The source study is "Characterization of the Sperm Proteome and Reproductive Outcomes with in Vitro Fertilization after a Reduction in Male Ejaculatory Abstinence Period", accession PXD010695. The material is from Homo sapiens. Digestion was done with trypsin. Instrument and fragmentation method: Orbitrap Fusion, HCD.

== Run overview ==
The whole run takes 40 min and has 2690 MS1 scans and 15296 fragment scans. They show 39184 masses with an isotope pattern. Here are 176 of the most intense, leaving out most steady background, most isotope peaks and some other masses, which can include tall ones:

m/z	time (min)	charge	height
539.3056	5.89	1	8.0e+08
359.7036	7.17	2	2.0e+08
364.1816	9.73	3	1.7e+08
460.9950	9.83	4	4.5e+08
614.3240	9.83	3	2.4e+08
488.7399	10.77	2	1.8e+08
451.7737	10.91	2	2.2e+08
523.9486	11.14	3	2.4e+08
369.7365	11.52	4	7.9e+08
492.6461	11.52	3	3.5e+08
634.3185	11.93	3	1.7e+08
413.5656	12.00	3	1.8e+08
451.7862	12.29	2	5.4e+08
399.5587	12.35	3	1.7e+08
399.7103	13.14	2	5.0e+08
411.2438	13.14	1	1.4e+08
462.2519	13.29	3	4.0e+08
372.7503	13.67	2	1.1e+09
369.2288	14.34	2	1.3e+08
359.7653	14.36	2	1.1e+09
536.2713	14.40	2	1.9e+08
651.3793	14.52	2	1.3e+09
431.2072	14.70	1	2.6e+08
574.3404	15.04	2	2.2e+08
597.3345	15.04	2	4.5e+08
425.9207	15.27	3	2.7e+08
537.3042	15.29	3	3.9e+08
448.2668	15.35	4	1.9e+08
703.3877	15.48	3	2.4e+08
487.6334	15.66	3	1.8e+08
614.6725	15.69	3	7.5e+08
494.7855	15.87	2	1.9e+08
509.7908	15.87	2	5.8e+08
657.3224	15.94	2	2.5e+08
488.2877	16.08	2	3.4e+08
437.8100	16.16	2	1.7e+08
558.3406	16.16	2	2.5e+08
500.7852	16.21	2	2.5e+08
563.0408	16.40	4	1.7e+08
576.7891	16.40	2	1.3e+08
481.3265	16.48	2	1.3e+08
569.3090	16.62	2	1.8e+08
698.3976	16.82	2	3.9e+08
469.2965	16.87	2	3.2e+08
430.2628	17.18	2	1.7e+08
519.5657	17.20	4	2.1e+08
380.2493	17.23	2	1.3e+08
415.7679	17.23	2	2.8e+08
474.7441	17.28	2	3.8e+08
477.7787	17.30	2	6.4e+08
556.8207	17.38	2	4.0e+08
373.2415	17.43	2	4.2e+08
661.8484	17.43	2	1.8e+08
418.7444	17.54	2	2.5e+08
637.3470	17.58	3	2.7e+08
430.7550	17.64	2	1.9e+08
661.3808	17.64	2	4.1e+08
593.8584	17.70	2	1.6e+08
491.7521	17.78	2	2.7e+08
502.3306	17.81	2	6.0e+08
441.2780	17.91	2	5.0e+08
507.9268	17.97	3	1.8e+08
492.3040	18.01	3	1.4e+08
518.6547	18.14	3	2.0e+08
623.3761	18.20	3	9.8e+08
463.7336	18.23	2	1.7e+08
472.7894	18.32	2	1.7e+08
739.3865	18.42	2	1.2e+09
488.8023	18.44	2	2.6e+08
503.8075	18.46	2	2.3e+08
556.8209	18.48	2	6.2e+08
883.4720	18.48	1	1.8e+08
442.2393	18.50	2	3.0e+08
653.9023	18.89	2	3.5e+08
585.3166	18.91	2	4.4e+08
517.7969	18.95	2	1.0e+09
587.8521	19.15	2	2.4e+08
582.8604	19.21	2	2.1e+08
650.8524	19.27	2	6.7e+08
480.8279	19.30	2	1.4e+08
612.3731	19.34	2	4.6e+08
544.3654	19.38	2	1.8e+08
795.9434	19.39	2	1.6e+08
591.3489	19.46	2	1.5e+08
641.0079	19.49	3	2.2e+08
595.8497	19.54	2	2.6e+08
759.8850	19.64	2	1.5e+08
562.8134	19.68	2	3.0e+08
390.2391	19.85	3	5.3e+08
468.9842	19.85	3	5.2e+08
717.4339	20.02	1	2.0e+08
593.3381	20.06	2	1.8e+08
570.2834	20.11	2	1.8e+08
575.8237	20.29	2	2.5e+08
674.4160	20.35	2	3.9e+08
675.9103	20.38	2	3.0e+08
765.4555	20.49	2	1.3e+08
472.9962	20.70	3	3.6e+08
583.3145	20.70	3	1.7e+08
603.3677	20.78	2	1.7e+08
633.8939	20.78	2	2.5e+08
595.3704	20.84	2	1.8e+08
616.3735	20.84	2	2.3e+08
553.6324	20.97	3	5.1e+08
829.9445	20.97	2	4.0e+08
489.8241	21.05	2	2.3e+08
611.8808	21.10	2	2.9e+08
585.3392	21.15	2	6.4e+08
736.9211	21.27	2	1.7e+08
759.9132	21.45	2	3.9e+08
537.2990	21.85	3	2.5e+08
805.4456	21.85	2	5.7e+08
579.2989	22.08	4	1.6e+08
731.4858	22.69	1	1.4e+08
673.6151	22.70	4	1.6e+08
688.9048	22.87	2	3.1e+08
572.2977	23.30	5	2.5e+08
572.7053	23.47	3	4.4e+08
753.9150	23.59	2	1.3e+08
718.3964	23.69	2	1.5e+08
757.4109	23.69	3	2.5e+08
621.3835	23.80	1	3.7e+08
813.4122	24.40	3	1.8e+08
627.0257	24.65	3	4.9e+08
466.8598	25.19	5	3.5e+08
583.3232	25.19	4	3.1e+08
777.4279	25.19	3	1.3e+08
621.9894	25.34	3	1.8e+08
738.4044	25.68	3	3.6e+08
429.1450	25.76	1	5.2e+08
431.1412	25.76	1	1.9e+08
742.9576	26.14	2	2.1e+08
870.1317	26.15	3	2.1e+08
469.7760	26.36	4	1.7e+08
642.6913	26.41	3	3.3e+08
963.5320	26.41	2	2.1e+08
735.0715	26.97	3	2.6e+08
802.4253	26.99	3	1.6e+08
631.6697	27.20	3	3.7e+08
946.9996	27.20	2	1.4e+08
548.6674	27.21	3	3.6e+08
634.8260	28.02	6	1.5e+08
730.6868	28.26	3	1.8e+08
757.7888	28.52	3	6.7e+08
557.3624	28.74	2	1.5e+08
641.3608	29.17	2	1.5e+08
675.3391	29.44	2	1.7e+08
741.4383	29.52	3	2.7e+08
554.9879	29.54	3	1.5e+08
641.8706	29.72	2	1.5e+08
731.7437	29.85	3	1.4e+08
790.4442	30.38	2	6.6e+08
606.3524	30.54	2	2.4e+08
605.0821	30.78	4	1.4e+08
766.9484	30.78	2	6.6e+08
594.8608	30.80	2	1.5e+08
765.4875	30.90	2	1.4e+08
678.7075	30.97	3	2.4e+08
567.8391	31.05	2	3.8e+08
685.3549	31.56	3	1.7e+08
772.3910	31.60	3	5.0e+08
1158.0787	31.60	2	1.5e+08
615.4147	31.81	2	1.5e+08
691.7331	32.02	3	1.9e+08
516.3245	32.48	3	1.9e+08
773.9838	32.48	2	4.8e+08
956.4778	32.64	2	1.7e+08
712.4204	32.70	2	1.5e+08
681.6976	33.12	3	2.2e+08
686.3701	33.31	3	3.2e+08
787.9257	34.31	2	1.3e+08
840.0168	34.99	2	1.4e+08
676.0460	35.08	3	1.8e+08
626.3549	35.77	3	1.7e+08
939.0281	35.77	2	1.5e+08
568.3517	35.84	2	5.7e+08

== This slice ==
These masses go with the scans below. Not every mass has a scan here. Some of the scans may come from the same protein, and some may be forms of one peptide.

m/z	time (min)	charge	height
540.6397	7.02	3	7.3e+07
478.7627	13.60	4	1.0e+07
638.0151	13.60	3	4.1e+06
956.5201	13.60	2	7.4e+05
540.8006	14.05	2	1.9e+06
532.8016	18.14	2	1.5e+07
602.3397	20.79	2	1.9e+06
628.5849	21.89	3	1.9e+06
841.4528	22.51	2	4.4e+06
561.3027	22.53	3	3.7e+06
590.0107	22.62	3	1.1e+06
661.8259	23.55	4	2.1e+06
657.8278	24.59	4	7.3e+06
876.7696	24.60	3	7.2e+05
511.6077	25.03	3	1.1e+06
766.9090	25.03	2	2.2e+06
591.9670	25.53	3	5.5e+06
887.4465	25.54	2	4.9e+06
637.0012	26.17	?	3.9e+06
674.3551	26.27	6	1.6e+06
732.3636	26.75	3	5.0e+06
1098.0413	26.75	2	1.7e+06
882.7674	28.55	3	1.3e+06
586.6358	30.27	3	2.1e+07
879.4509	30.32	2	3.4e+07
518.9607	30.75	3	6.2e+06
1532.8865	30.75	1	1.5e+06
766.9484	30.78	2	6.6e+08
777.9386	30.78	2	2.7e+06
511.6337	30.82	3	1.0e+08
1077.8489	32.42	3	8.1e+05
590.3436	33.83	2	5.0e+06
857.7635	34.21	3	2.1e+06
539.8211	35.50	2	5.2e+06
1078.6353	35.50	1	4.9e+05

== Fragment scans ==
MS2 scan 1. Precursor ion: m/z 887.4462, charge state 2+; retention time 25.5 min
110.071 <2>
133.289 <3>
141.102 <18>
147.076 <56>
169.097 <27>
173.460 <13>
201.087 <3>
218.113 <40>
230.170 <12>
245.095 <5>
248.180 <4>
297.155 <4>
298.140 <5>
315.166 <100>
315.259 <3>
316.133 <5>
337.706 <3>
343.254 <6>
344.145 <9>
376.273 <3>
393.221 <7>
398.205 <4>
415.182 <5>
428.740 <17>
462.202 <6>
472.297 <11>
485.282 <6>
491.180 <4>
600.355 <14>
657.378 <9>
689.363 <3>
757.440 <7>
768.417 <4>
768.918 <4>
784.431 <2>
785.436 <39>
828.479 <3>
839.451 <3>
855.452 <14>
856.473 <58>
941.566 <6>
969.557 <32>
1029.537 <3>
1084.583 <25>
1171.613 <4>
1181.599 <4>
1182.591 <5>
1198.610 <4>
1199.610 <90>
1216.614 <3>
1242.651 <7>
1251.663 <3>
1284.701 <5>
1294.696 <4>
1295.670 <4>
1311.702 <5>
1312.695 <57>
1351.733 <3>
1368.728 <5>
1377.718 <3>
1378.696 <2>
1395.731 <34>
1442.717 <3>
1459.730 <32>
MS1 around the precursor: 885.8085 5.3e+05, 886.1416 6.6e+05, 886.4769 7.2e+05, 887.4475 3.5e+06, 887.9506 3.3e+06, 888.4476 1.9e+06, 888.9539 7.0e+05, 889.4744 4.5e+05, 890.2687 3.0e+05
Peaks accounted for: 315.166 y3, 1199.610 b9, 856.473 b6, 1312.695 b10, 147.076 y1, 218.113 y2, 785.436 b5, 1395.731 b11-CH4SO, 969.557 b7, 1459.730 b11, 169.097 internal PA, 1084.583 b8, 141.102 internal PA-CO, 855.452 precursor-CH4SO 2+, 600.355 b3, 230.170 whole tag, 472.297 b2, 657.378 b4, 344.145 internal IDD, 757.440 a5, 462.202 y4, 343.254 b1, 941.566 a7, 415.182 internal AIDD, 245.095 internal M[Oxidation]P, 1284.701 a10, 298.140 y3-NH3, 1182.591 b9-NH3, 316.133 internal M[Oxidation]PA, 297.155 y3-H2O, 1171.613 a9, 1181.599 b9-H2O, 398.205 y4-CH4SO, 491.180 internal DDLM[Oxidation], 1295.670 b10-NH3, 828.479 a6, 839.451 b6-NH3, 201.087 y2-NH3, 315.259 a1
Call: [TMT6plex]-LEQGQAIDDLM[Oxidation]PAQ
Confidence: confident, 99%
Source protein: Creatine kinase B-type (CKB, P12277)

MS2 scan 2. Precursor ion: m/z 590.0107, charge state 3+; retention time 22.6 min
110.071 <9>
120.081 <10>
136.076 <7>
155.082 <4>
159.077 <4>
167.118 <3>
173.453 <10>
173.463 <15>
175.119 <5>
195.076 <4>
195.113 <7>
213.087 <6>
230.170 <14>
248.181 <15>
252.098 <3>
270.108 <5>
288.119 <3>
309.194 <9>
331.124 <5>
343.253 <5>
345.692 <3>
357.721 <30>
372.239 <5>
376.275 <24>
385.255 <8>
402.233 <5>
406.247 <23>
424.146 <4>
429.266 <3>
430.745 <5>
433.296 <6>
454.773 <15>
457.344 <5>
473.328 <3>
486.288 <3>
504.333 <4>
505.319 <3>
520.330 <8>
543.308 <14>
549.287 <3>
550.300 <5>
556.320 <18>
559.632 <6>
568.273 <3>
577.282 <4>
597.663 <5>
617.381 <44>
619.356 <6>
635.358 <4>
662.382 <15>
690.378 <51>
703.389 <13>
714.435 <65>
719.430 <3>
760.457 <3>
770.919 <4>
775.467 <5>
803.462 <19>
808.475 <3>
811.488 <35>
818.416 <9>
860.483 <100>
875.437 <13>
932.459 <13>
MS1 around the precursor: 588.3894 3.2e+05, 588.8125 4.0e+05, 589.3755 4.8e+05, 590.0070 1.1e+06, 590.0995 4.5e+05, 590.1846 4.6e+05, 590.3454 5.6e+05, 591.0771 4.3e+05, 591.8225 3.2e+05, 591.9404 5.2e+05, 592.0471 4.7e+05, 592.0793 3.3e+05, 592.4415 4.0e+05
Peaks accounted for: 860.483 b7, 714.435 y5, 690.378 b5, 617.381 y4, 811.488 y6, 357.721 y5 2+, 376.275 y1, 406.247 y6 2+, 803.462 b6, 454.773 y7 2+, 662.382 a5, 230.170 whole tag, 543.308 b4, 120.081 imm(F), 309.194 y4 2+, 520.330 y3, 195.113 internal PP, 433.296 y2, 775.467 a6, 155.082 internal GP, 167.118 internal PP-CO, 486.288 b3, 429.266 b2
Call: [TMT6plex]-QAGGFLGPPPPSGK[TMT6plex]
Confidence: confident, 99%
Source protein: Calcium load-activated calcium channel (TMCO1, Q9UM00)

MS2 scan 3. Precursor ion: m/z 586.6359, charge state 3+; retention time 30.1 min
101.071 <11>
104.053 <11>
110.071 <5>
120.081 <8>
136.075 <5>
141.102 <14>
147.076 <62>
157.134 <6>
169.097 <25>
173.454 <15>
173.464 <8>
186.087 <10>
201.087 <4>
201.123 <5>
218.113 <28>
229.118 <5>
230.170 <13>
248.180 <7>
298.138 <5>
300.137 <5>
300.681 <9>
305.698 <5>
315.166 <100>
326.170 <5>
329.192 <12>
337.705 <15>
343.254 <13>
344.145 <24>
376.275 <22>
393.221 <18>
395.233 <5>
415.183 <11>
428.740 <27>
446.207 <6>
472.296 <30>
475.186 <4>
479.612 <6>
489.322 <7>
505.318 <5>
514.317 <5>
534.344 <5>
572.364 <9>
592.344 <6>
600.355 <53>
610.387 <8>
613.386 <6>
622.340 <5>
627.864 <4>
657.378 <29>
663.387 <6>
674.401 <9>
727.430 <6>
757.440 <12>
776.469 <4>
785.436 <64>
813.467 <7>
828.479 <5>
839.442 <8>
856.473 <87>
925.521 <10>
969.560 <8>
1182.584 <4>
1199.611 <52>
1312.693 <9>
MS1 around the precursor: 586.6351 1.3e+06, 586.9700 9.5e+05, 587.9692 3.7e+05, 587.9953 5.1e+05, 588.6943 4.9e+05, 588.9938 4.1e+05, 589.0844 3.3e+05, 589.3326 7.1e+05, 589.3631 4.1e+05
Compared with scan 1, this peptide measures about 15.99 Da lighter. Shared peaks include that scan's b5, b6, b7, b9, b10, y1, y2 and y3. Shifted by that mass: scan 1's y4 to 446.207.
Peaks accounted for: 315.166 y3, 856.473 b6, 785.436 b5, 147.076 y1, 600.355 b3, 1199.611 b9, 472.296 b2, 657.378 b4, 218.113 y2, 169.097 internal PA, 344.145 internal IDD, 141.102 internal PA-CO, 230.170 whole tag, 343.254 b1, 757.440 a5, 415.183 internal AIDD, 101.071 imm(Q), 104.053 imm(M), 186.087 internal QG, 572.364 a3, 1312.693 b10, 839.442 b6-NH3, 969.560 b7, 446.207 y4, 828.479 a6, 298.138 y3-NH3, 201.123 internal ID-CO, 300.137 internal MPA, 229.118 internal ID, 201.087 y2-NH3, 1182.584 b9-NH3, 475.186 internal DDLM
Call: [TMT6plex]-LEQGQAIDDLMPAQ
Confidence: confident, 99%
Source protein: Creatine kinase B-type (CKB, P12277)

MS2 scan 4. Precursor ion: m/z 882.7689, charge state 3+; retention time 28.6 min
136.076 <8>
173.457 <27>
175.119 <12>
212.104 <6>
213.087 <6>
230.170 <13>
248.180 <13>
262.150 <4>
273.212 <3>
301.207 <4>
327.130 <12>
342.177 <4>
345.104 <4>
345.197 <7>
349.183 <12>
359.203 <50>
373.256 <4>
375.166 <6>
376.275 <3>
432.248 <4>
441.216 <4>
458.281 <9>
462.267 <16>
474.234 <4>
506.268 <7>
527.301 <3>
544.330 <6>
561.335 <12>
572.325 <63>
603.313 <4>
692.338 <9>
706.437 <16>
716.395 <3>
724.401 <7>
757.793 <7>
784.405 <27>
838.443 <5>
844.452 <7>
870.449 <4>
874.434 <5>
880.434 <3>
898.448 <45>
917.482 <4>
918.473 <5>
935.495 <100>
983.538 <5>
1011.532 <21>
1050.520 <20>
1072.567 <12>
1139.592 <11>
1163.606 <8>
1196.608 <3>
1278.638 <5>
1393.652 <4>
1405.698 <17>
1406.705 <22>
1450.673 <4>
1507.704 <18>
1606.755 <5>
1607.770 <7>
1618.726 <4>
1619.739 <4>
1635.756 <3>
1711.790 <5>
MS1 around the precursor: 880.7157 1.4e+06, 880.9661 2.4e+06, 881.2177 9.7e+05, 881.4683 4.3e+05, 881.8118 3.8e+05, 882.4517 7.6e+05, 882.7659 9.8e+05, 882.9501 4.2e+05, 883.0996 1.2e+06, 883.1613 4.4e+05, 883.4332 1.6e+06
Peaks accounted for: 935.495 y8, 572.325 b3, 898.448 b6, 784.405 b5, 1011.532 b7, 1050.520 y9, 1507.704 y14, 462.267 y4, 230.170 whole tag, 327.130 internal NPD, 175.119 y1, 561.335 y5, 349.183 y3, 1139.592 b8, 458.281 b2, 1163.606 y10, 136.076 imm(Y), 345.197 b1, 724.401 y6, 212.104 internal NP, 544.330 a3, 375.166 internal PNY, 213.087 internal PD, 1711.790 b14, 1278.638 y11, 838.443 y7, 983.538 a7, 918.473 y8-NH3, 870.449 a6, 262.150 y2, 1619.739 y15-NH3 13C, 1450.673 y13, 345.104 internal GGDD, 474.234 internal PNYV, 1618.726 y15-NH3, 917.482 y8-H2O, 1393.652 y12, 880.434 b6-H2O, 1196.608 b9, 1635.756 y15
Call: [TMT6plex]-DLNPDNLQGGDDLDPNYVLSSR
Confidence: confident, 99%
Source protein: Creatine kinase B-type (CKB, P12277)

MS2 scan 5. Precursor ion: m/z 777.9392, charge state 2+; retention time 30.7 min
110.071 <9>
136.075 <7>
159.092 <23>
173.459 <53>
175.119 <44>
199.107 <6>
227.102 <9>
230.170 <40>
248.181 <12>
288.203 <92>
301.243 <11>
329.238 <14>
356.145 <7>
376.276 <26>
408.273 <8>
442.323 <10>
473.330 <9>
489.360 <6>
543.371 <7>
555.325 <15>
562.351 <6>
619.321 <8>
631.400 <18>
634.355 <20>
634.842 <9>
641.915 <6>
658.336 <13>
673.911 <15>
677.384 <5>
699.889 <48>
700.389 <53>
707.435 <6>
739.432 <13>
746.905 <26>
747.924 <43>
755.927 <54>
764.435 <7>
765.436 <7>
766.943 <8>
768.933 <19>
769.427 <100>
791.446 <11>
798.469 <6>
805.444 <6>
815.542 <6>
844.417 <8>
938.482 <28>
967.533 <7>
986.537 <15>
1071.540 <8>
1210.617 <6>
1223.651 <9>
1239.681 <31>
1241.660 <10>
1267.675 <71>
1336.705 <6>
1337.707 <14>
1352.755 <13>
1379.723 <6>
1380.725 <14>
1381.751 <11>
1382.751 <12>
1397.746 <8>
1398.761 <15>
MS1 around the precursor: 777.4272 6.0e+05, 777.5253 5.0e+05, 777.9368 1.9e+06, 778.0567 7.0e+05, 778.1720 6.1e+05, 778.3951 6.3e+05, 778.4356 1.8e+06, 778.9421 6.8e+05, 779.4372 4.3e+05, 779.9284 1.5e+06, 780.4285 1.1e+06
Peaks accounted for: 769.427 precursor-NH3 2+, 288.203 y2, 1267.675 b9, 175.119 y1, 230.170 whole tag, 1239.681 a9, 768.933 precursor-H2O 2+, 329.238 b1, 301.243 a1, 791.446 b5, 442.323 b2, 136.075 imm(Y), 543.371 b3, 764.435 y6
Call: [TMT6plex]-VLTPELYAELR + a sodium ion in place of a proton (+21.982 Da) (site open)
Confidence: probable, 90%
Source protein: Creatine kinase B-type (CKB, P12277)

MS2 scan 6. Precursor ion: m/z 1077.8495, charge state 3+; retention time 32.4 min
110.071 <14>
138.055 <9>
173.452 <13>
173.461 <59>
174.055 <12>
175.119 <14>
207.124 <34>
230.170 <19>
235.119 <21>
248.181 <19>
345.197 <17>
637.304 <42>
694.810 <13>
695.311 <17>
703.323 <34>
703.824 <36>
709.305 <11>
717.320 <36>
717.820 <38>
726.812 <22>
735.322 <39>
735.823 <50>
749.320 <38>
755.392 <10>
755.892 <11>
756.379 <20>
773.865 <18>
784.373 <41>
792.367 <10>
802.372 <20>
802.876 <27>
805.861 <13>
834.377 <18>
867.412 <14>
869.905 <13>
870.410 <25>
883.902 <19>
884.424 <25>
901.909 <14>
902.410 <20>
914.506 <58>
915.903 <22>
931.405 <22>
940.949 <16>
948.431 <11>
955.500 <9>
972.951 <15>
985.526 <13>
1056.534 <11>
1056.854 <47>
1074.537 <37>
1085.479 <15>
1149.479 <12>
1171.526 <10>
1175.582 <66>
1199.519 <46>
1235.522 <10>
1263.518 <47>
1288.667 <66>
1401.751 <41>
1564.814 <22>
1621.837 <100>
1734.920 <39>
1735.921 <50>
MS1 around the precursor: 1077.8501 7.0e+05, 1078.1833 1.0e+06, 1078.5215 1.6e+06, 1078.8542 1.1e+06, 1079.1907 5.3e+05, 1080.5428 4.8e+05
Peaks accounted for: 1621.837 y15, 1288.667 y12, 1175.582 y11, 914.506 y9, 1735.921 y16 13C, 1263.518 b7, 1199.519 b7-CH4SO, 637.304 b3, 1401.751 y13, 784.373 b4, 1734.920 y16, 749.320 b9 2+, 1074.537 y10, 207.124 internal PH-CO, 1564.814 y14, 931.405 b5, 915.903 b12 2+, 235.119 internal PH, 756.379 a4, 230.170 whole tag, 834.377 b11 2+, 345.197 b1, 1085.479 b6-CH4SO, 867.412 b5-CH4SO, 175.119 y1, 110.071 imm(H), 805.861 b10 2+, 1149.479 b6, 1056.534 y10-H2O, 1235.522 a7
Call: [TMT6plex]-DYEFM[Oxidation]W[Dioxidation]NPHLGYILTC[Carbamidomethyl]PSNLGTGLR
Confidence: probable, 90%
Source protein: Creatine kinase B-type (CKB, P12277)

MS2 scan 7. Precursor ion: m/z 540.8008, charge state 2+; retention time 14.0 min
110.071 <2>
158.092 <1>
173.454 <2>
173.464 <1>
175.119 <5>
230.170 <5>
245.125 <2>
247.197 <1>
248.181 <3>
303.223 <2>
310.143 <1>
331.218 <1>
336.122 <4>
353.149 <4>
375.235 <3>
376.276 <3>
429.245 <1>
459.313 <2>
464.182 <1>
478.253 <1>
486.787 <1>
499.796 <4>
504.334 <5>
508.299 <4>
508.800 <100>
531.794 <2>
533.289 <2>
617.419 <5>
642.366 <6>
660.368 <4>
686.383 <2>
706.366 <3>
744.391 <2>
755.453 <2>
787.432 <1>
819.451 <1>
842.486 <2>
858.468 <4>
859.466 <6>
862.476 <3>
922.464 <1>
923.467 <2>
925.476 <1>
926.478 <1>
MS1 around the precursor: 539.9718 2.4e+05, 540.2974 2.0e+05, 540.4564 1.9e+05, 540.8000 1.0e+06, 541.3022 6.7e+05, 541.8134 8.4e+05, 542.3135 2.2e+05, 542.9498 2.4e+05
Peaks accounted for: 508.800 precursor-CH4SO 2+, 642.366 b4-CH4SO, 175.119 y1, 230.170 whole tag, 375.235 y3, 706.366 b4, 245.125 y2-NH3, 531.794 precursor-H2O 2+, 303.223 a1, 842.486 b6-CH4SO, 755.453 b5-CH4SO, 686.383 y6-CH4SO, 331.218 b1, 158.092 y1-NH3, 819.451 b5, 478.253 b2
Call: [TMT6plex]-TM[Oxidation]VEISR
Confidence: probable, 90%
Source protein: Tetratricopeptide repeat protein 38 (TTC38, Q5R3I4)

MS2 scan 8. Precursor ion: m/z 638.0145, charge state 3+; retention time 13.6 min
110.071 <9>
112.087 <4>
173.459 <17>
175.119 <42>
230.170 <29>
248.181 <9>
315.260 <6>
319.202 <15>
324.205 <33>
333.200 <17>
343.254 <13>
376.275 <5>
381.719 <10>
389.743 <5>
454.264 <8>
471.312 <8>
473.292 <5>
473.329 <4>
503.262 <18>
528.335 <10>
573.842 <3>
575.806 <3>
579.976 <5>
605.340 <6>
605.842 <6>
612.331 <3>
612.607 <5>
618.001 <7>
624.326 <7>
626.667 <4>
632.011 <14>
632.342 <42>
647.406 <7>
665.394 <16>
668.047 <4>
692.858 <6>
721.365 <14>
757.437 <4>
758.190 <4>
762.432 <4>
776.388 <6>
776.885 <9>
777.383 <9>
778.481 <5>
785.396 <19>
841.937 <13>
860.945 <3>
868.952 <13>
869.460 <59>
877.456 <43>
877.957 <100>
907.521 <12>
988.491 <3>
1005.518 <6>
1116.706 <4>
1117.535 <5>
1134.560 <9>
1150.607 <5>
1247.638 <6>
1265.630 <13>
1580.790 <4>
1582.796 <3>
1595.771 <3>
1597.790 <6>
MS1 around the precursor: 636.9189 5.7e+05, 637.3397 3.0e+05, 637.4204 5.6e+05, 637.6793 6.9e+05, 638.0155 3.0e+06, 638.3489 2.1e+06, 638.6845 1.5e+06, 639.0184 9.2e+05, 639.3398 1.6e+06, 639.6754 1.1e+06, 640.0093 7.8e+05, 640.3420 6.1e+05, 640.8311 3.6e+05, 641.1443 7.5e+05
Peaks accounted for: 869.460 b11 2+, 632.342 precursor-NH3 3+, 175.119 y1, 324.205 y3 2+, 230.170 whole tag, 785.396 y11 2+, 503.262 y6 2+, 333.200 b4 2+, 665.394 b4, 632.011 precursor-H2O 3+, 721.365 y10 2+, 1265.630 b9, 343.254 b1, 907.521 b6, 381.719 y4 2+, 528.335 b3, 777.383 y11-NH3 2+ 13C, 110.071 imm(H), 1134.560 y7, 776.885 y11-NH3 2+, 454.264 b6 2+, 471.312 b2, 647.406 y3, 624.326 y8 2+, 315.260 a1, 692.858 y9 2+, 776.388 y11-H2O 2+, 1247.638 y8, 1005.518 y6, 778.481 b5, 1150.607 b8, 1117.535 y7-NH3, 389.743 b5 2+, 473.292 internal DK[TMT6plex], 762.432 y4, 112.087 imm(R-NH3), 988.491 y6-NH3, 860.945 b11-NH3 2+, 575.806 b8 2+
Call: [TMT6plex]-LQGHLENEDK[TMT6plex]DR
Confidence: confident, 99%
Source protein: Biotin--protein ligase (HLCS, P50747)

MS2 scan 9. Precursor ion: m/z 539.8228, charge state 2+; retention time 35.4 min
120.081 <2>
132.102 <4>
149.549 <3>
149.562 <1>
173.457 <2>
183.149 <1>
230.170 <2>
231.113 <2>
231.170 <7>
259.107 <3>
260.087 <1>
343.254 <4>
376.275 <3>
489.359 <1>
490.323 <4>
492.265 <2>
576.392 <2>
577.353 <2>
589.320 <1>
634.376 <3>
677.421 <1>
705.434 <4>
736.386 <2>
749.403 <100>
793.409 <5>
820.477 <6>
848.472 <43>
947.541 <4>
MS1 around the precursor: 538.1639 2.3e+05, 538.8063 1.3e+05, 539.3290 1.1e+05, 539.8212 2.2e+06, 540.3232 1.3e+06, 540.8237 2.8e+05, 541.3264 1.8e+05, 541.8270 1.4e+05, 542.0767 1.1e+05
Peaks accounted for: 749.403 b5, 848.472 b6, 231.170 y2, 820.477 a6, 132.102 y1, 947.541 b7, 490.323 b2, 343.254 b1, 634.376 b4, 577.353 b3, 230.170 whole tag, 120.081 imm(F), 736.386 y7, 589.320 y6, 260.087 internal SGD
Call: [TMT6plex]-LFSGDVVL
Confidence: confident, 99%
Source protein: Carbonyl reductase [NADPH] 1 (CBR1, P16152)

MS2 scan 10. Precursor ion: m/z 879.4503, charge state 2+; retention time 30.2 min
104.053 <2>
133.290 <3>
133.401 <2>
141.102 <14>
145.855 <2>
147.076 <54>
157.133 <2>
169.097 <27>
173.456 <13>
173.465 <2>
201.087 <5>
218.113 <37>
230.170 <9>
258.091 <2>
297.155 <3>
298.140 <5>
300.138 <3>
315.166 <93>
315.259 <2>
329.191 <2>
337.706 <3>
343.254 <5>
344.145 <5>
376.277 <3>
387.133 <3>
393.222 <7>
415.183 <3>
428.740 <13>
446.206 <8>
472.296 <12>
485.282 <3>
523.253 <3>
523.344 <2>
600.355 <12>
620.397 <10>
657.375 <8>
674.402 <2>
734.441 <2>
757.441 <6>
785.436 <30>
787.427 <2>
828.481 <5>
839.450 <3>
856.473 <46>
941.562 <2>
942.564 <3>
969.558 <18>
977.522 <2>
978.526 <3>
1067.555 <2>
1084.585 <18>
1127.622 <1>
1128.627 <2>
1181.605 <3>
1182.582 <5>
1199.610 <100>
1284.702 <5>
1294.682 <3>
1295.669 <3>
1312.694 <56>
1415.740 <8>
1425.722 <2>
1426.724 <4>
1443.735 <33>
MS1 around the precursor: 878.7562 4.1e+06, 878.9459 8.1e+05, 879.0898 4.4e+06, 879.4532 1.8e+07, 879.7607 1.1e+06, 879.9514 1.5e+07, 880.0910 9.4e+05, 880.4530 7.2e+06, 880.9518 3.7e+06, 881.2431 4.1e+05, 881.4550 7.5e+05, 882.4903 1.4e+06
Same neutral mass as scan 3, in a different charge state and at about the same time. The peaks in common include scan 3's b6, b7, b9, b10, y1, y2, y3 and y4.
Peaks accounted for: 1199.610 b9, 315.166 y3, 1312.694 b10, 147.076 y1, 856.473 b6, 218.113 y2, 1443.735 b11, 785.436 b5, 169.097 internal PA, 1084.585 b8, 969.558 b7, 141.102 internal PA-CO, 472.296 b2, 600.355 b3, 230.170 whole tag, 1415.740 a11, 446.206 y4, 657.375 b4, 757.441 a5, 201.087 y2-NH3, 1182.582 b9-NH3, 1284.702 a10, 344.145 internal IDD, 343.254 b1, 828.481 a6, 298.140 y3-NH3, 300.138 internal MPA, 1295.669 b10-NH3, 415.183 internal AIDD, 1181.605 b9-H2O, 297.155 y3-H2O, 942.564 a7 13C, 1294.682 b10-H2O, 839.450 b6-NH3, 941.562 a7, 104.053 imm(M), 315.259 a1, 1425.722 b11-H2O, 1067.555 b8-NH3
Call: [TMT6plex]-LEQGQAIDDLMPAQ
Confidence: confident, 99%
Source protein: Creatine kinase B-type (CKB, P12277)

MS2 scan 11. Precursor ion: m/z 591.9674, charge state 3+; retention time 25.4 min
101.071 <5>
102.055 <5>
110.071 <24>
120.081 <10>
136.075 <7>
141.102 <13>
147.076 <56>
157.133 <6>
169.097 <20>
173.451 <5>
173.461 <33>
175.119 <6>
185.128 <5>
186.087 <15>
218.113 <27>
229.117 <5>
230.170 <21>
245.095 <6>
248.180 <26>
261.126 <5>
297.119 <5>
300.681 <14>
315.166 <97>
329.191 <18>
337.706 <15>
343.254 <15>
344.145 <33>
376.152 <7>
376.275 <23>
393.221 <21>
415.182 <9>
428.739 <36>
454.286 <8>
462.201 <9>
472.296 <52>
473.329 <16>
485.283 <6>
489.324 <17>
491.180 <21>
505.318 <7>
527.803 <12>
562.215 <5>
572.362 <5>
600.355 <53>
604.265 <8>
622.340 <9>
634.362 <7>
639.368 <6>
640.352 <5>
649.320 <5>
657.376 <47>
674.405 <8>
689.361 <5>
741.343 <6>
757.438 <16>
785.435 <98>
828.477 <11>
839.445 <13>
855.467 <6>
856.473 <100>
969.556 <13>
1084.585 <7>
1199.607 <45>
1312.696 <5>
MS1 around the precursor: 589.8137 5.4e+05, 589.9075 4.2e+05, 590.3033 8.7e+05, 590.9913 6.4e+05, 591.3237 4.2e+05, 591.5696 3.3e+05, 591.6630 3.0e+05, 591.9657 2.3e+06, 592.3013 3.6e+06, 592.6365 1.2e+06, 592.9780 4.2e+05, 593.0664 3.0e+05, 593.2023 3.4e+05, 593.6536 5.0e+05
Same neutral mass as scan 1, in a different charge state and at about the same time. The peaks in common include scan 1's b7, b8, b9, b10, y1, y2, y3 and y4.
Peaks accounted for: 856.473 b6, 785.435 b5, 315.166 y3, 147.076 y1, 600.355 b3, 472.296 b2, 657.376 b4, 1199.607 b9, 344.145 internal IDD, 218.113 y2, 491.180 internal DDLM[Oxidation], 230.170 whole tag, 169.097 internal PA, 757.438 a5, 343.254 b1, 186.087 internal QG, 141.102 internal PA-CO, 969.556 b7, 839.445 b6-NH3, 828.477 a6, 415.182 internal AIDD, 462.201 y4, 454.286 b2-H2O, 376.152 internal DLM[Oxidation], 1084.585 b8, 741.343 y7-CH4SO, 157.133 internal AI-CO, 245.095 internal M[Oxidation]P, 639.368 b4-H2O, 640.352 b4-NH3, 1312.696 b10, 101.071 imm(Q), 572.362 a3, 261.126 internal LM[Oxidation], 229.117 internal ID, 185.128 internal AI, 102.055 imm(E)
Call: [TMT6plex]-LEQGQAIDDLM[Oxidation]PAQ
Confidence: confident, 99%
Source protein: Creatine kinase B-type (CKB, P12277)

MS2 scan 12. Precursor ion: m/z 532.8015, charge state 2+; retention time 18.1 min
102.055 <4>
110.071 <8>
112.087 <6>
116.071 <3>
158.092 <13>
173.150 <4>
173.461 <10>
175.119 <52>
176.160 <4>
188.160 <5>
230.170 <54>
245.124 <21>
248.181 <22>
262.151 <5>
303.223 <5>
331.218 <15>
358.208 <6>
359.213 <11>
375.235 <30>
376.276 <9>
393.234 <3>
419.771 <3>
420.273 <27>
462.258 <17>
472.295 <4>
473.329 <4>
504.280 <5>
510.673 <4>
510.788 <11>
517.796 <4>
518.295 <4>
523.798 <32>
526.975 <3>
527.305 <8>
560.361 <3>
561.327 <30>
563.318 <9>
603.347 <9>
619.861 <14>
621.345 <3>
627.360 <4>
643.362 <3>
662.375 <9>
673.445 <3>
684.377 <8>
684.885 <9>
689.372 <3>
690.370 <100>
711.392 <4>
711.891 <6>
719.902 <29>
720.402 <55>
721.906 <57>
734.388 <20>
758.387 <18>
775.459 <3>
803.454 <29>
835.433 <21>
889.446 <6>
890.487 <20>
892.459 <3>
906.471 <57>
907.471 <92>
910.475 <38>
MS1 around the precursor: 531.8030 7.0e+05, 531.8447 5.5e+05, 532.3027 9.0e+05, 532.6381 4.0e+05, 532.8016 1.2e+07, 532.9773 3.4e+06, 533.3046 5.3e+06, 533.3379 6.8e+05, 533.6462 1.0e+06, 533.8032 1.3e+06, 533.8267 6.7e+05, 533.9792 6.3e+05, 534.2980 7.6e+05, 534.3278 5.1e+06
Relative to scan 7, this peptide measures about 16.00 Da lighter. Recurring here: that scan's b1, y1 and y3. Moved by the same mass: that scan's b2 to 462.258, b4 to 690.370, b5 to 803.454.
Peaks accounted for: 690.370 b4, 230.170 whole tag, 175.119 y1, 523.798 precursor-H2O 2+, 375.235 y3, 561.327 b3, 803.454 b5, 245.124 y2-NH3, 890.487 b6, 734.388 y6, 462.258 b2, 331.218 b1, 158.092 y1-NH3, 662.375 a4, 603.347 y5, 112.087 imm(R-NH3), 358.208 y3-NH3, 303.223 a1, 262.151 y2, 504.280 y4, 102.055 imm(E), 775.459 a5
Call: [TMT6plex]-TMVEISR
Confidence: confident, 99%
Source protein: Tetratricopeptide repeat protein 38 (TTC38, Q5R3I4)

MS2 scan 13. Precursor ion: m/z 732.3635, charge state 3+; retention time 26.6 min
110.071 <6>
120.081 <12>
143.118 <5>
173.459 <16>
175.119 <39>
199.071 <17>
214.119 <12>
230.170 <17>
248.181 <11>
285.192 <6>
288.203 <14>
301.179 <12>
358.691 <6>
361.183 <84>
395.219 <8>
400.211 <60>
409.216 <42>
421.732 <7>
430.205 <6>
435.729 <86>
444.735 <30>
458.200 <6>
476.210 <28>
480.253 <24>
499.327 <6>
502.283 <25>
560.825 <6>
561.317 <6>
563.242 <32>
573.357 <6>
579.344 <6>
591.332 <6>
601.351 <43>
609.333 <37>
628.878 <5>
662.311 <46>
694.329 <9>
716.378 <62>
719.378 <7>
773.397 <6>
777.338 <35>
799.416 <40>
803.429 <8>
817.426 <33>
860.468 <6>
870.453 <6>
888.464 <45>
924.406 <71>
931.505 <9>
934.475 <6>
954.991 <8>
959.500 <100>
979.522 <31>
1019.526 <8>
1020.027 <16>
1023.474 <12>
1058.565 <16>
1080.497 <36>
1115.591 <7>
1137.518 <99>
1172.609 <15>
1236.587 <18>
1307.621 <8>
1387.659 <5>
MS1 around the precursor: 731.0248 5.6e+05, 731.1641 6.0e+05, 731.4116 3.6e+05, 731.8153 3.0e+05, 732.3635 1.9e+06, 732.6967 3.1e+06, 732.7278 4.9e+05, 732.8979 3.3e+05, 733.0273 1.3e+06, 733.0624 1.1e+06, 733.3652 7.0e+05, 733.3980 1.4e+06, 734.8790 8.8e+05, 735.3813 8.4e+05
Peaks accounted for: 959.500 b9, 1137.518 y11, 361.183 y3, 924.406 y8, 716.378 b6, 662.311 y6, 888.464 b8, 601.351 b5, 799.416 b7-H2O, 175.119 y1, 1080.497 y10, 777.338 y7, 817.426 b7, 563.242 y5, 476.210 y4, 502.283 b4, 1236.587 y12, 230.170 whole tag, 1058.565 b10, 1172.609 b12, 120.081 imm(F), 1023.474 y9, 214.119 internal GGV, 931.505 a9, 1307.621 y13, 1115.591 b11, 870.453 b8-H2O, 860.468 a8, 458.200 y4-H2O, 573.357 a5
Call: [TMT6plex]-GTGGVDTAAVGGVFDVSN[Deamidated]ADR
Confidence: confident, 99%
Source protein: Creatine kinase B-type (CKB, P12277)

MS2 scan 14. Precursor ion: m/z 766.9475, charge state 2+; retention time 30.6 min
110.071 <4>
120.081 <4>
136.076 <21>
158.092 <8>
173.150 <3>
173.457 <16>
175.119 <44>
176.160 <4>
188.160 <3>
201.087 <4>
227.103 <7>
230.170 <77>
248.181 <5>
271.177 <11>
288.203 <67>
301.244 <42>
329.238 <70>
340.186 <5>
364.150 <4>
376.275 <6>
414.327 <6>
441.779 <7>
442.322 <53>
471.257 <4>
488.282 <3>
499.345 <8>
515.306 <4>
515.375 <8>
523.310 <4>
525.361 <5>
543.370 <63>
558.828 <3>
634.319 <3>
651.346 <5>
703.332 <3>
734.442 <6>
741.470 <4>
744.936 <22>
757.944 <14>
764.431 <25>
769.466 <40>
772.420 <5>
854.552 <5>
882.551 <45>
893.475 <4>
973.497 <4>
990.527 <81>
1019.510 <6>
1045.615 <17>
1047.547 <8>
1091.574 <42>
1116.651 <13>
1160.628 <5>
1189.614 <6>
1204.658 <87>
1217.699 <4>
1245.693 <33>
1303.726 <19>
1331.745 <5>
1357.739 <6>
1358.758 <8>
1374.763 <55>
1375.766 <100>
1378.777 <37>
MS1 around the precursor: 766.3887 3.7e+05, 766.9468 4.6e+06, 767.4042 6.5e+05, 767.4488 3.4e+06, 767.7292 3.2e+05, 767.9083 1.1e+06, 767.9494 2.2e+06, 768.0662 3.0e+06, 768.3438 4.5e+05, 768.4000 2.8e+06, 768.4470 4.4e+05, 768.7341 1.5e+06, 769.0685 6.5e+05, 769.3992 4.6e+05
Against scan 5, this peptide measures about 21.98 Da lighter. The peaks in common include that scan's b1, b2, b3, y1, y2 and y6. Moved by the same mass: that scan's b5 to 769.466, b9 to 1245.693.
Peaks accounted for: 1204.658 y10, 990.527 y8, 230.170 whole tag, 329.238 b1, 288.203 y2, 543.370 b3, 442.322 b2, 882.551 b6, 175.119 y1, 301.244 a1, 1091.574 y9, 769.466 b5, 1245.693 b9, 764.431 y6, 136.076 imm(Y), 1045.615 b7, 757.944 precursor-H2O 2+, 1116.651 b8, 271.177 y2-NH3, 515.375 a3, 158.092 y1-NH3, 227.103 internal PE, 414.327 a2, 340.186 internal PEL, 854.552 a6, 525.361 b3-H2O, 651.346 y5, 741.470 a5, 1217.699 a9, 893.475 y7, 471.257 y4-NH3, 973.497 y8-NH3, 201.087 internal AE, 364.150 internal YAE, 634.319 y5-NH3, 703.332 internal PELYAE, 488.282 y4
Call: [TMT6plex]-VLTPELYAELR
Confidence: confident, 99%
Source protein: Creatine kinase B-type (CKB, P12277)

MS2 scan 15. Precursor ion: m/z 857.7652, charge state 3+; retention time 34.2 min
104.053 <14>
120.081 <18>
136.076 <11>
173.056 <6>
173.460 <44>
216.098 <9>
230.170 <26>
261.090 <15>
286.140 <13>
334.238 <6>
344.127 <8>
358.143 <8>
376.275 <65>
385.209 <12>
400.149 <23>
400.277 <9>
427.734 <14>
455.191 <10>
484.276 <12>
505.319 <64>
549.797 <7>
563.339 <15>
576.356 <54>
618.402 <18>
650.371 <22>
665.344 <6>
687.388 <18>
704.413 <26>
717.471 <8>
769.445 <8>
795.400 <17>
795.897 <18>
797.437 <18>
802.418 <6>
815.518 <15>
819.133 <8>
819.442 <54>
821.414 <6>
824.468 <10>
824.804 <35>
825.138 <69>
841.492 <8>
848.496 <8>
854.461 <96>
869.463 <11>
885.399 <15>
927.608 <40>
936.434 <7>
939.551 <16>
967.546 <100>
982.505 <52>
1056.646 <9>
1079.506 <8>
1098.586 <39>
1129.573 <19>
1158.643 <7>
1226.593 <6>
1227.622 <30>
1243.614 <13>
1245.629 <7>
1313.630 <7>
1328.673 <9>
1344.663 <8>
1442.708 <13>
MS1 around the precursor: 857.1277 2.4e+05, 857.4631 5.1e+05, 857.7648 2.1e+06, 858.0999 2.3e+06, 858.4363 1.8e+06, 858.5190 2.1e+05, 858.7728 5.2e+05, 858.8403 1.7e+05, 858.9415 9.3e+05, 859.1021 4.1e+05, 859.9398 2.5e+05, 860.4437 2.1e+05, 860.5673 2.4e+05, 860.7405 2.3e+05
Peaks accounted for: 967.546 b7, 854.461 b6, 376.275 y1, 505.319 y2, 819.442 y5, 576.356 y3, 982.505 y6, 1098.586 b8, 1227.622 b9, 704.413 y4, 230.170 whole tag, 650.371 b4, 1129.573 y7, 120.081 imm(F), 687.388 y4-NH3, 797.437 b5, 939.551 a7, 563.339 b3, 261.090 internal ME, 104.053 imm(M), 1243.614 y8, 1442.708 b11, 136.076 imm(Y), 455.191 internal YSFG, 1328.673 b10, 400.277 b2, 216.098 internal TN, 769.445 a5, 1344.663 y9, 1226.593 y8-NH3, 802.418 y5-NH3
Call: [TMT6plex]-GIYSFGLMETNFYDQAEK[TMT6plex]
Confidence: confident, 99%
Source protein: Tetratricopeptide repeat protein 38 (TTC38, Q5R3I4)

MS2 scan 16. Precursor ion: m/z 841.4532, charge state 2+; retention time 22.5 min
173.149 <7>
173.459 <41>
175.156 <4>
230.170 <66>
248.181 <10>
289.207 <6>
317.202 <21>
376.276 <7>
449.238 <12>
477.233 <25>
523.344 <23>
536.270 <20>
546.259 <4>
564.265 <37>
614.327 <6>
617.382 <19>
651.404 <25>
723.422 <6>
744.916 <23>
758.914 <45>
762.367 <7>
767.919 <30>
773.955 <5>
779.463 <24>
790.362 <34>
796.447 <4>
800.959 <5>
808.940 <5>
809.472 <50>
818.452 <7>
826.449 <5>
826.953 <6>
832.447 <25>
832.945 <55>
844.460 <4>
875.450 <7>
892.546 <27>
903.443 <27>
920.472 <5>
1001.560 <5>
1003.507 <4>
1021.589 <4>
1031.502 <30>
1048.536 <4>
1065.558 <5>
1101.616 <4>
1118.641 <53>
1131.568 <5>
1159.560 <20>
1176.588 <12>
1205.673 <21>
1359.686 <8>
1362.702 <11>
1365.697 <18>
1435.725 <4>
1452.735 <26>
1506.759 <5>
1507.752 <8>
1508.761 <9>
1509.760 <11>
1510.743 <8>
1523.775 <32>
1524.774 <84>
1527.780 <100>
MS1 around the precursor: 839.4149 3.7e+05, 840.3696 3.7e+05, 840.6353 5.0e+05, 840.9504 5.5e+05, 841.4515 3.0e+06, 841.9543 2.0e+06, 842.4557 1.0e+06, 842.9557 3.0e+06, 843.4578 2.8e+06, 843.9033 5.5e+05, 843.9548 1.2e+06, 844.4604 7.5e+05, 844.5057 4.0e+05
Peaks accounted for: 230.170 whole tag, 832.945 precursor-NH3 2+, 1118.641 y7, 758.914 b9 2+, 564.265 b3, 790.362 b5, 1031.502 b7, 892.546 y5, 903.443 b6, 651.404 y3, 832.447 precursor-H2O 2+, 477.233 b2, 779.463 y4, 523.344 y2, 317.202 b1, 1205.673 y8, 1159.560 b8, 536.270 a3, 1365.697 y9, 449.238 a2, 762.367 a5, 875.450 a6, 289.207 a1, 1131.568 a8, 1021.589 y6, 1003.507 a7, 546.259 b3-H2O, 1101.616 y7-NH3
Call: [TMT6plex]-SC[Carbamidomethyl]SPELQQK[TMT6plex]F
Confidence: confident, 99%
Source protein: Carbonyl reductase [NADPH] 1 (CBR1, P16152)

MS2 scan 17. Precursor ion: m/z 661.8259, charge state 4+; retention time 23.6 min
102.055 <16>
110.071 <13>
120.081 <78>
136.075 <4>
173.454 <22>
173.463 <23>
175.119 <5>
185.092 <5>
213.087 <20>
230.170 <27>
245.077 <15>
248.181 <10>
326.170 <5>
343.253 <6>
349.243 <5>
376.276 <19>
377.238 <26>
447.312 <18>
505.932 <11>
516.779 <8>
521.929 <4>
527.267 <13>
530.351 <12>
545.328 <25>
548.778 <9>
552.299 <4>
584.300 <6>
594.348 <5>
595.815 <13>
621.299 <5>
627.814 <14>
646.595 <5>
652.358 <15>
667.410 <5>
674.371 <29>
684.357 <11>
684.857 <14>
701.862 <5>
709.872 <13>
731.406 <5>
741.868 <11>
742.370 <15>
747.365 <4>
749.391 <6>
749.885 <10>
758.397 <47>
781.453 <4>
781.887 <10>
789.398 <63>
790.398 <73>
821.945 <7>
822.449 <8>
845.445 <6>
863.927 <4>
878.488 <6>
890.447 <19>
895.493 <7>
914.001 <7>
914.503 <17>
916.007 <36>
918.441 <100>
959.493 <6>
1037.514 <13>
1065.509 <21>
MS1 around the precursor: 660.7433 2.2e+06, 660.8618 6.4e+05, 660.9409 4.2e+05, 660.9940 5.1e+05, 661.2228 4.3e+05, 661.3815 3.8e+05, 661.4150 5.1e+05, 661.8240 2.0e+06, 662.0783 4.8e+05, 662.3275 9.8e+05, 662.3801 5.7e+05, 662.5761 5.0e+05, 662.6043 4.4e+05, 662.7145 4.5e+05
Peaks accounted for: 918.441 b6, 120.081 imm(F), 790.398 y12 2+, 789.398 b5, 758.397 y12-CH4SO 2+, 674.371 b4, 230.170 whole tag, 377.238 b1, 545.328 b3, 1065.509 b7, 213.087 internal PD, 890.447 a6, 376.276 y1, 447.312 y2, 102.055 imm(E), 742.370 y11 2+ 13C, 245.077 internal ED, 652.358 y10-CH4SO 2+, 627.814 y9 2+, 684.857 y10 2+ 13C, 595.815 y9-CH4SO 2+, 110.071 imm(H), 709.872 y11-CH4SO 2+, 1037.514 a7, 527.267 y12 3+, 530.351 y3-CH4SO, 741.868 y11 2+, 684.357 y10 2+, 781.887 y12-NH3 2+, 548.778 y7 2+, 516.779 y7-CH4SO 2+, 895.493 y6-CH4SO, 959.493 y6, 584.300 y8 2+, 845.445 y5, 731.406 y4, 349.243 a1, 594.348 y3, 326.170 internal PDL, 667.410 y4-CH4SO, 621.299 internal PDLSAH, 185.092 internal PD-CO, 552.299 y8-CH4SO 2+, 863.927 y13 2+, 781.453 y5-CH4SO
Call: [TMT6plex]-FPAEDEFPDLSAHNNHM[Oxidation]AK[TMT6plex]
Confidence: confident, 99%
Source protein: Creatine kinase B-type (CKB, P12277)

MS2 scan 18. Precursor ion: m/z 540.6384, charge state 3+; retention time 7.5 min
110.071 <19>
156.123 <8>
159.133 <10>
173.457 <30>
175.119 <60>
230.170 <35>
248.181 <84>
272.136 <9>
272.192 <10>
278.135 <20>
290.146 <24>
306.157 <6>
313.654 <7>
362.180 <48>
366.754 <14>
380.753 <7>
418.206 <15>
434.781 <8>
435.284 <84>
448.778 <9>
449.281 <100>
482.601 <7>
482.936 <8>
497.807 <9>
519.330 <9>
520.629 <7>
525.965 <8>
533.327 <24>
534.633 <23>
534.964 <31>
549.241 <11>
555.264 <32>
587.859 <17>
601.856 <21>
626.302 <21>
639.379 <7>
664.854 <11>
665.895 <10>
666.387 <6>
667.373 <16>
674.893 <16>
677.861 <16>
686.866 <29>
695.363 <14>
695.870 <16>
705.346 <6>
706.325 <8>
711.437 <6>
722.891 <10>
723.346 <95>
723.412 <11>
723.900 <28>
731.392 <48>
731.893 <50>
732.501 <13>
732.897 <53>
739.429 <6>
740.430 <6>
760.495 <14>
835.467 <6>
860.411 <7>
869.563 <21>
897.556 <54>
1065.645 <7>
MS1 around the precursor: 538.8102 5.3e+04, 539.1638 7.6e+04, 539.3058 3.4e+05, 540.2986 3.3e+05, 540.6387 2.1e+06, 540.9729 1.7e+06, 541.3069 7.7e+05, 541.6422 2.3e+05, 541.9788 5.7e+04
Peaks accounted for: no ion series assigned
Call: no peptide assigned

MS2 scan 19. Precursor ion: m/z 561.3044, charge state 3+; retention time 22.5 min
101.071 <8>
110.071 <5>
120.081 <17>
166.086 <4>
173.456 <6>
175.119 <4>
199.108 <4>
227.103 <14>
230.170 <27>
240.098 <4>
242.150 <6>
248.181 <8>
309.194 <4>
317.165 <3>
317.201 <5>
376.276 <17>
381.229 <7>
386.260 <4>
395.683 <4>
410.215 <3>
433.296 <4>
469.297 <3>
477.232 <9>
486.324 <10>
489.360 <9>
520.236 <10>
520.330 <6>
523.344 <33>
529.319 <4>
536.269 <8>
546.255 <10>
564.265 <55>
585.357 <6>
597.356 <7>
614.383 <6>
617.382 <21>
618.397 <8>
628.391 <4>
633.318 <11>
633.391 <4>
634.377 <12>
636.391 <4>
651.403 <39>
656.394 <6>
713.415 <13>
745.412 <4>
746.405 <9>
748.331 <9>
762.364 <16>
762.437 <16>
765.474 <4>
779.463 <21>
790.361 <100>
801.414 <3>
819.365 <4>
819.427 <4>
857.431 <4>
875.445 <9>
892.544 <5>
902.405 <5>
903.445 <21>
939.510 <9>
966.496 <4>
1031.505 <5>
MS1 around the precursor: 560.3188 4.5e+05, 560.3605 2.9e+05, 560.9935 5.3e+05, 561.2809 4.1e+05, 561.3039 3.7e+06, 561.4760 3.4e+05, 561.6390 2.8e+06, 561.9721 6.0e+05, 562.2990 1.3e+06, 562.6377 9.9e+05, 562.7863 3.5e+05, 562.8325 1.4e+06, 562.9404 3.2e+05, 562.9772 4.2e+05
The same neutral mass as scan 16, in a different charge state and at about the same time. Shared peaks include that scan's b3, b5, b6, b7, y2, y3, y4 and y5.
Peaks accounted for: 790.361 b5, 564.265 b3, 651.403 y3, 523.344 y2, 230.170 whole tag, 903.445 b6, 779.463 y4, 120.081 imm(F), 762.437 y4-NH3, 762.364 a5, 227.103 internal PE, 634.377 y3-NH3, 546.255 b3-H2O, 486.324 internal QK[TMT6plex], 477.232 b2, 875.445 a6, 536.269 a3, 101.071 imm(Q), 242.150 internal LQ, 614.383 internal QQK[TMT6plex], 892.544 y5, 317.201 b1, 1031.505 b7, 166.086 y1, 633.391 y3-H2O, 199.108 internal PE-CO
Call: [TMT6plex]-SC[Carbamidomethyl]SPELQQK[TMT6plex]F
Confidence: confident, 99%
Source protein: Carbonyl reductase [NADPH] 1 (CBR1, P16152)

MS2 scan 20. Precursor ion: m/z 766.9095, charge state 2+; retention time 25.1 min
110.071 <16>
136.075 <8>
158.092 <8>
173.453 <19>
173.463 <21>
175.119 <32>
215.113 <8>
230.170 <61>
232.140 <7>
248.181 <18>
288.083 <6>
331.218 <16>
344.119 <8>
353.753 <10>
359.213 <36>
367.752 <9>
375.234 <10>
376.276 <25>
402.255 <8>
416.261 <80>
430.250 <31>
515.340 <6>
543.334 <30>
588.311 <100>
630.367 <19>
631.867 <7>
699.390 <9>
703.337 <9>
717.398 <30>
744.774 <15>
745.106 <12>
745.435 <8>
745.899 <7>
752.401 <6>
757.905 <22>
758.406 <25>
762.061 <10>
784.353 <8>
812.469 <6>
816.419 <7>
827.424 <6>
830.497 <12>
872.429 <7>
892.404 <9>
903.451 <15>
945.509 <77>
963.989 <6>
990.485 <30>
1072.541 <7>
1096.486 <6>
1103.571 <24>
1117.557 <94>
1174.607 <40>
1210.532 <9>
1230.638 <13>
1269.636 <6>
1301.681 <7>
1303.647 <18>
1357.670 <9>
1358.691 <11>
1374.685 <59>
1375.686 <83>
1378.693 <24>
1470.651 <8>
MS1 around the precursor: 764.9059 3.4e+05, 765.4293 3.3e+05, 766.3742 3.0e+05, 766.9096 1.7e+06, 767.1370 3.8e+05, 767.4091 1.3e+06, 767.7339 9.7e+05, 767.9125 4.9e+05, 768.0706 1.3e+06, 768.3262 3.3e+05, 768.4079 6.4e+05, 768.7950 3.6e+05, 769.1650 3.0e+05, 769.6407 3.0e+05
Peaks accounted for: 588.311 y6, 1117.557 b9, 416.261 y4, 945.509 b7, 230.170 whole tag, 1174.607 y12, 359.213 b1, 175.119 y1, 430.250 b2, 717.398 b5, 990.485 y10, 543.334 b3, 758.406 precursor-H2O 2+ 13C, 1103.571 y11, 757.905 precursor-H2O 2+, 630.367 b4, 331.218 a1, 903.451 y9, 1230.638 b10, 1358.691 b12, 699.390 b5-H2O, 703.337 y7, 215.113 y2-NH3, 158.092 y1-NH3, 402.255 a2, 816.419 y8, 1301.681 b11, 232.140 y2, 812.469 b6-H2O, 288.083 internal DGD, 515.340 a3
Call: [TMT6plex]-EALSSLDGDLAGR
Confidence: confident, 99%
Source protein: Creatine kinase B-type (CKB, P12277)

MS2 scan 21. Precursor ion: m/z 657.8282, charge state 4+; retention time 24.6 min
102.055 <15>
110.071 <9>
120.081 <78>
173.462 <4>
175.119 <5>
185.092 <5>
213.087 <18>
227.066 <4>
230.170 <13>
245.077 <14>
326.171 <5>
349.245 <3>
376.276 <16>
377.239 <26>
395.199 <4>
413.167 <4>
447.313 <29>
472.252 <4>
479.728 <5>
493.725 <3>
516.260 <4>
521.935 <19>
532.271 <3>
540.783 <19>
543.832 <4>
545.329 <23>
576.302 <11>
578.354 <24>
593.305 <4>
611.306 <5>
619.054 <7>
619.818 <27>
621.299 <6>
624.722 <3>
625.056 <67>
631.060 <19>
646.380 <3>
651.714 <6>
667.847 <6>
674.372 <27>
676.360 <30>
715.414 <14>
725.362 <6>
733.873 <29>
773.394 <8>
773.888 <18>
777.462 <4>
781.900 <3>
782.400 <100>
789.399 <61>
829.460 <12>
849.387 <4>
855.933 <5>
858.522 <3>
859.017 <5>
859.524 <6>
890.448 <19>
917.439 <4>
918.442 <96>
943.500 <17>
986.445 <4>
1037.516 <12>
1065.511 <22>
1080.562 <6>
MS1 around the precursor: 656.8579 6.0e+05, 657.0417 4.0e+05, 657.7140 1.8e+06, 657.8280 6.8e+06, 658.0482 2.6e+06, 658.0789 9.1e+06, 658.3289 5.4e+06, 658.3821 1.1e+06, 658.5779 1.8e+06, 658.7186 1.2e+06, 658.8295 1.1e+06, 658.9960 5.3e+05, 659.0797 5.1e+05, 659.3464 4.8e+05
Relative to scan 17, this peptide measures about 15.99 Da lighter. Recurring here: that scan's b1, b3, b4, b5, b6, b7, y1 and y2. Shifted by that mass, divided by the ion's charge: scan 17's y3 to 578.354, y4 to 715.414, y5 to 829.460, y6 to 943.500, y7 2+ to 540.783.
Peaks accounted for: 782.400 y12 2+, 918.442 b6, 120.081 imm(F), 789.399 b5, 676.360 y10 2+, 447.313 y2, 733.873 y11 2+, 619.818 y9 2+, 674.372 b4, 377.239 b1, 578.354 y3, 545.329 b3, 1065.511 b7, 521.935 y12 3+, 890.448 a6, 540.783 y7 2+, 773.888 y12-NH3 2+, 213.087 internal PD, 943.500 y6, 376.276 y1, 102.055 imm(E), 715.414 y4, 245.077 internal ED, 230.170 whole tag, 1037.516 a7, 829.460 y5, 576.302 y8 2+, 110.071 imm(H), 773.394 y12-H2O 2+, 621.299 internal PDLSAH, 1080.562 y7, 725.362 y11-NH3 2+, 667.847 y10-NH3 2+, 855.933 y13 2+, 185.092 internal PD-CO, 611.306 y9-NH3 2+, 326.171 internal PDL, 413.167 internal PAED, 472.252 y6 2+, 227.066 internal ED-H2O, 646.380 a4, 532.271 y7-NH3 2+, 349.245 a1
Call: [TMT6plex]-FPAEDEFPDLSAHNNHMAK[TMT6plex]
Confidence: confident, 99%
Source protein: Creatine kinase B-type (CKB, P12277)

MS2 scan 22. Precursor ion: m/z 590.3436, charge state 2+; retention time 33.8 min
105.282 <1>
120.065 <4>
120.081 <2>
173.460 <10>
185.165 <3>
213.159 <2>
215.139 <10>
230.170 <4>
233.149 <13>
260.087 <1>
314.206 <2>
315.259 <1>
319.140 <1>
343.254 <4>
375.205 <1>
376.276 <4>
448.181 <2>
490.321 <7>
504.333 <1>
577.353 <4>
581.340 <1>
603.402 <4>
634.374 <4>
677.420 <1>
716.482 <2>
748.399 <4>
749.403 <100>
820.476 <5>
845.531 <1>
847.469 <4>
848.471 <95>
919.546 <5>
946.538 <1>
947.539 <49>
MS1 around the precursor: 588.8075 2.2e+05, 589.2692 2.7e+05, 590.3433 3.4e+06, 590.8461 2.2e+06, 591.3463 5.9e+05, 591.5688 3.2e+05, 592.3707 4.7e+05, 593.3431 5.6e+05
Compared with scan 9, this peptide measures about 101.04 Da heavier. Shared peaks include scan 9's b1, b2, b3, b4, b5, b6 and b7. Shifted by that mass: that scan's y1 to 233.149 (y2 here).
Peaks accounted for: 749.403 b5, 848.471 b6, 947.539 b7, 233.149 y2, 215.139 y2-H2O, 490.321 b2, 919.546 a7, 820.476 a6, 343.254 b1, 230.170 whole tag, 120.065 y1, 577.353 b3, 634.374 b4, 185.165 internal VL-CO, 314.206 y3-H2O, 213.159 internal VL, 120.081 imm(F), 260.087 internal SGD, 315.259 a1, 581.340 precursor-H2O 2+
Call: [TMT6plex]-LFSGDVVLT
Confidence: confident, 99%
Source protein: Carbonyl reductase [NADPH] 1 (CBR1, P16152)

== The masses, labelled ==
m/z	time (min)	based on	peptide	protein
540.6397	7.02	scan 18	unknown	-
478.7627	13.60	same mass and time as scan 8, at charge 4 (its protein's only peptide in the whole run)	[TMT6plex]-LQGHLENEDK[TMT6plex]DR	HLCS (rests on one peptide)
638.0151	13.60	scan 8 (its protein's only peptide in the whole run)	[TMT6plex]-LQGHLENEDK[TMT6plex]DR	HLCS (rests on one peptide)
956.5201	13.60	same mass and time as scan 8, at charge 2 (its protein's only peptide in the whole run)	[TMT6plex]-LQGHLENEDK[TMT6plex]DR	HLCS (rests on one peptide)
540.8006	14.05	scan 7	[TMT6plex]-TM[Oxidation]VEISR	TTC38
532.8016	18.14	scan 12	[TMT6plex]-TMVEISR	TTC38
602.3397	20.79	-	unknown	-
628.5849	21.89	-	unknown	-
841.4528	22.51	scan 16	[TMT6plex]-SC[Carbamidomethyl]SPELQQK[TMT6plex]F	CBR1
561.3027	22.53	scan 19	[TMT6plex]-SC[Carbamidomethyl]SPELQQK[TMT6plex]F	CBR1
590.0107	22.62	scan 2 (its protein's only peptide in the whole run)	[TMT6plex]-QAGGFLGPPPPSGK[TMT6plex]	TMCO1 (rests on one peptide)
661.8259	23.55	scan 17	[TMT6plex]-FPAEDEFPDLSAHNNHM[Oxidation]AK[TMT6plex]	CKB
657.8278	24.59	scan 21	[TMT6plex]-FPAEDEFPDLSAHNNHMAK[TMT6plex]	CKB
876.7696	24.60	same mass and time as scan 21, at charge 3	[TMT6plex]-FPAEDEFPDLSAHNNHMAK[TMT6plex]	CKB
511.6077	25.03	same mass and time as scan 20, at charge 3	[TMT6plex]-EALSSLDGDLAGR	CKB
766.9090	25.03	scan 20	[TMT6plex]-EALSSLDGDLAGR	CKB
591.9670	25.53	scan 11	[TMT6plex]-LEQGQAIDDLM[Oxidation]PAQ	CKB
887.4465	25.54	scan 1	[TMT6plex]-LEQGQAIDDLM[Oxidation]PAQ	CKB
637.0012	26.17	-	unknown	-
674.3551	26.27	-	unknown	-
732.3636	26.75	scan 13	[TMT6plex]-GTGGVDTAAVGGVFDVSN[Deamidated]ADR	CKB
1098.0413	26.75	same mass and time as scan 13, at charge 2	[TMT6plex]-GTGGVDTAAVGGVFDVSN[Deamidated]ADR	CKB
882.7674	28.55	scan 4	[TMT6plex]-DLNPDNLQGGDDLDPNYVLSSR	CKB
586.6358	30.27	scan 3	[TMT6plex]-LEQGQAIDDLMPAQ	CKB
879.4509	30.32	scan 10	[TMT6plex]-LEQGQAIDDLMPAQ	CKB
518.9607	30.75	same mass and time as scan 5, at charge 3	[TMT6plex]-VLTPELYAELR with a sodium ion in place of a proton (+21.982 Da); the site is not settled	CKB
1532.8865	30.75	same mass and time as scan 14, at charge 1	[TMT6plex]-VLTPELYAELR	CKB
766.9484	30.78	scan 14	[TMT6plex]-VLTPELYAELR	CKB
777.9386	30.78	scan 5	[TMT6plex]-VLTPELYAELR and a sodium ion in place of a proton (+21.982 Da), position not fixed by the fragments	CKB
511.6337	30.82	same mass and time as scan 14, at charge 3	[TMT6plex]-VLTPELYAELR	CKB
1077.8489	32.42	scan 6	[TMT6plex]-DYEFM[Oxidation]W[Dioxidation]NPHLGYILTC[Carbamidomethyl]PSNLGTGLR	CKB
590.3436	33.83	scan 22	[TMT6plex]-LFSGDVVLT	CBR1
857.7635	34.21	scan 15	[TMT6plex]-GIYSFGLMETNFYDQAEK[TMT6plex]	TTC38
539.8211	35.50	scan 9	[TMT6plex]-LFSGDVVL	CBR1
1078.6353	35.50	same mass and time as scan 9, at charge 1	[TMT6plex]-LFSGDVVL	CBR1

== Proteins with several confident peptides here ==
- Scans 1, 3, 4, 5, 6, 10, 11, 13, 14, 17, 20 and 21: 7 peptides of Creatine kinase B-type (CKB, P12277). These scans cover residues 14-43, 109-130, 160-172, 268-292, 321-341 and 367-380 of its 381 residues.
- Scans 7, 12 and 15: 2 peptides of Tetratricopeptide repeat protein 38 (TTC38, Q5R3I4). These scans cover residues 95-101 and 184-201 of its 469 residues.
- Scans 9, 16, 19 and 22: 3 peptides of Carbonyl reductase [NADPH] 1 (CBR1, P16152). These scans cover residues 28-36 and 149-158 of its 277 residues.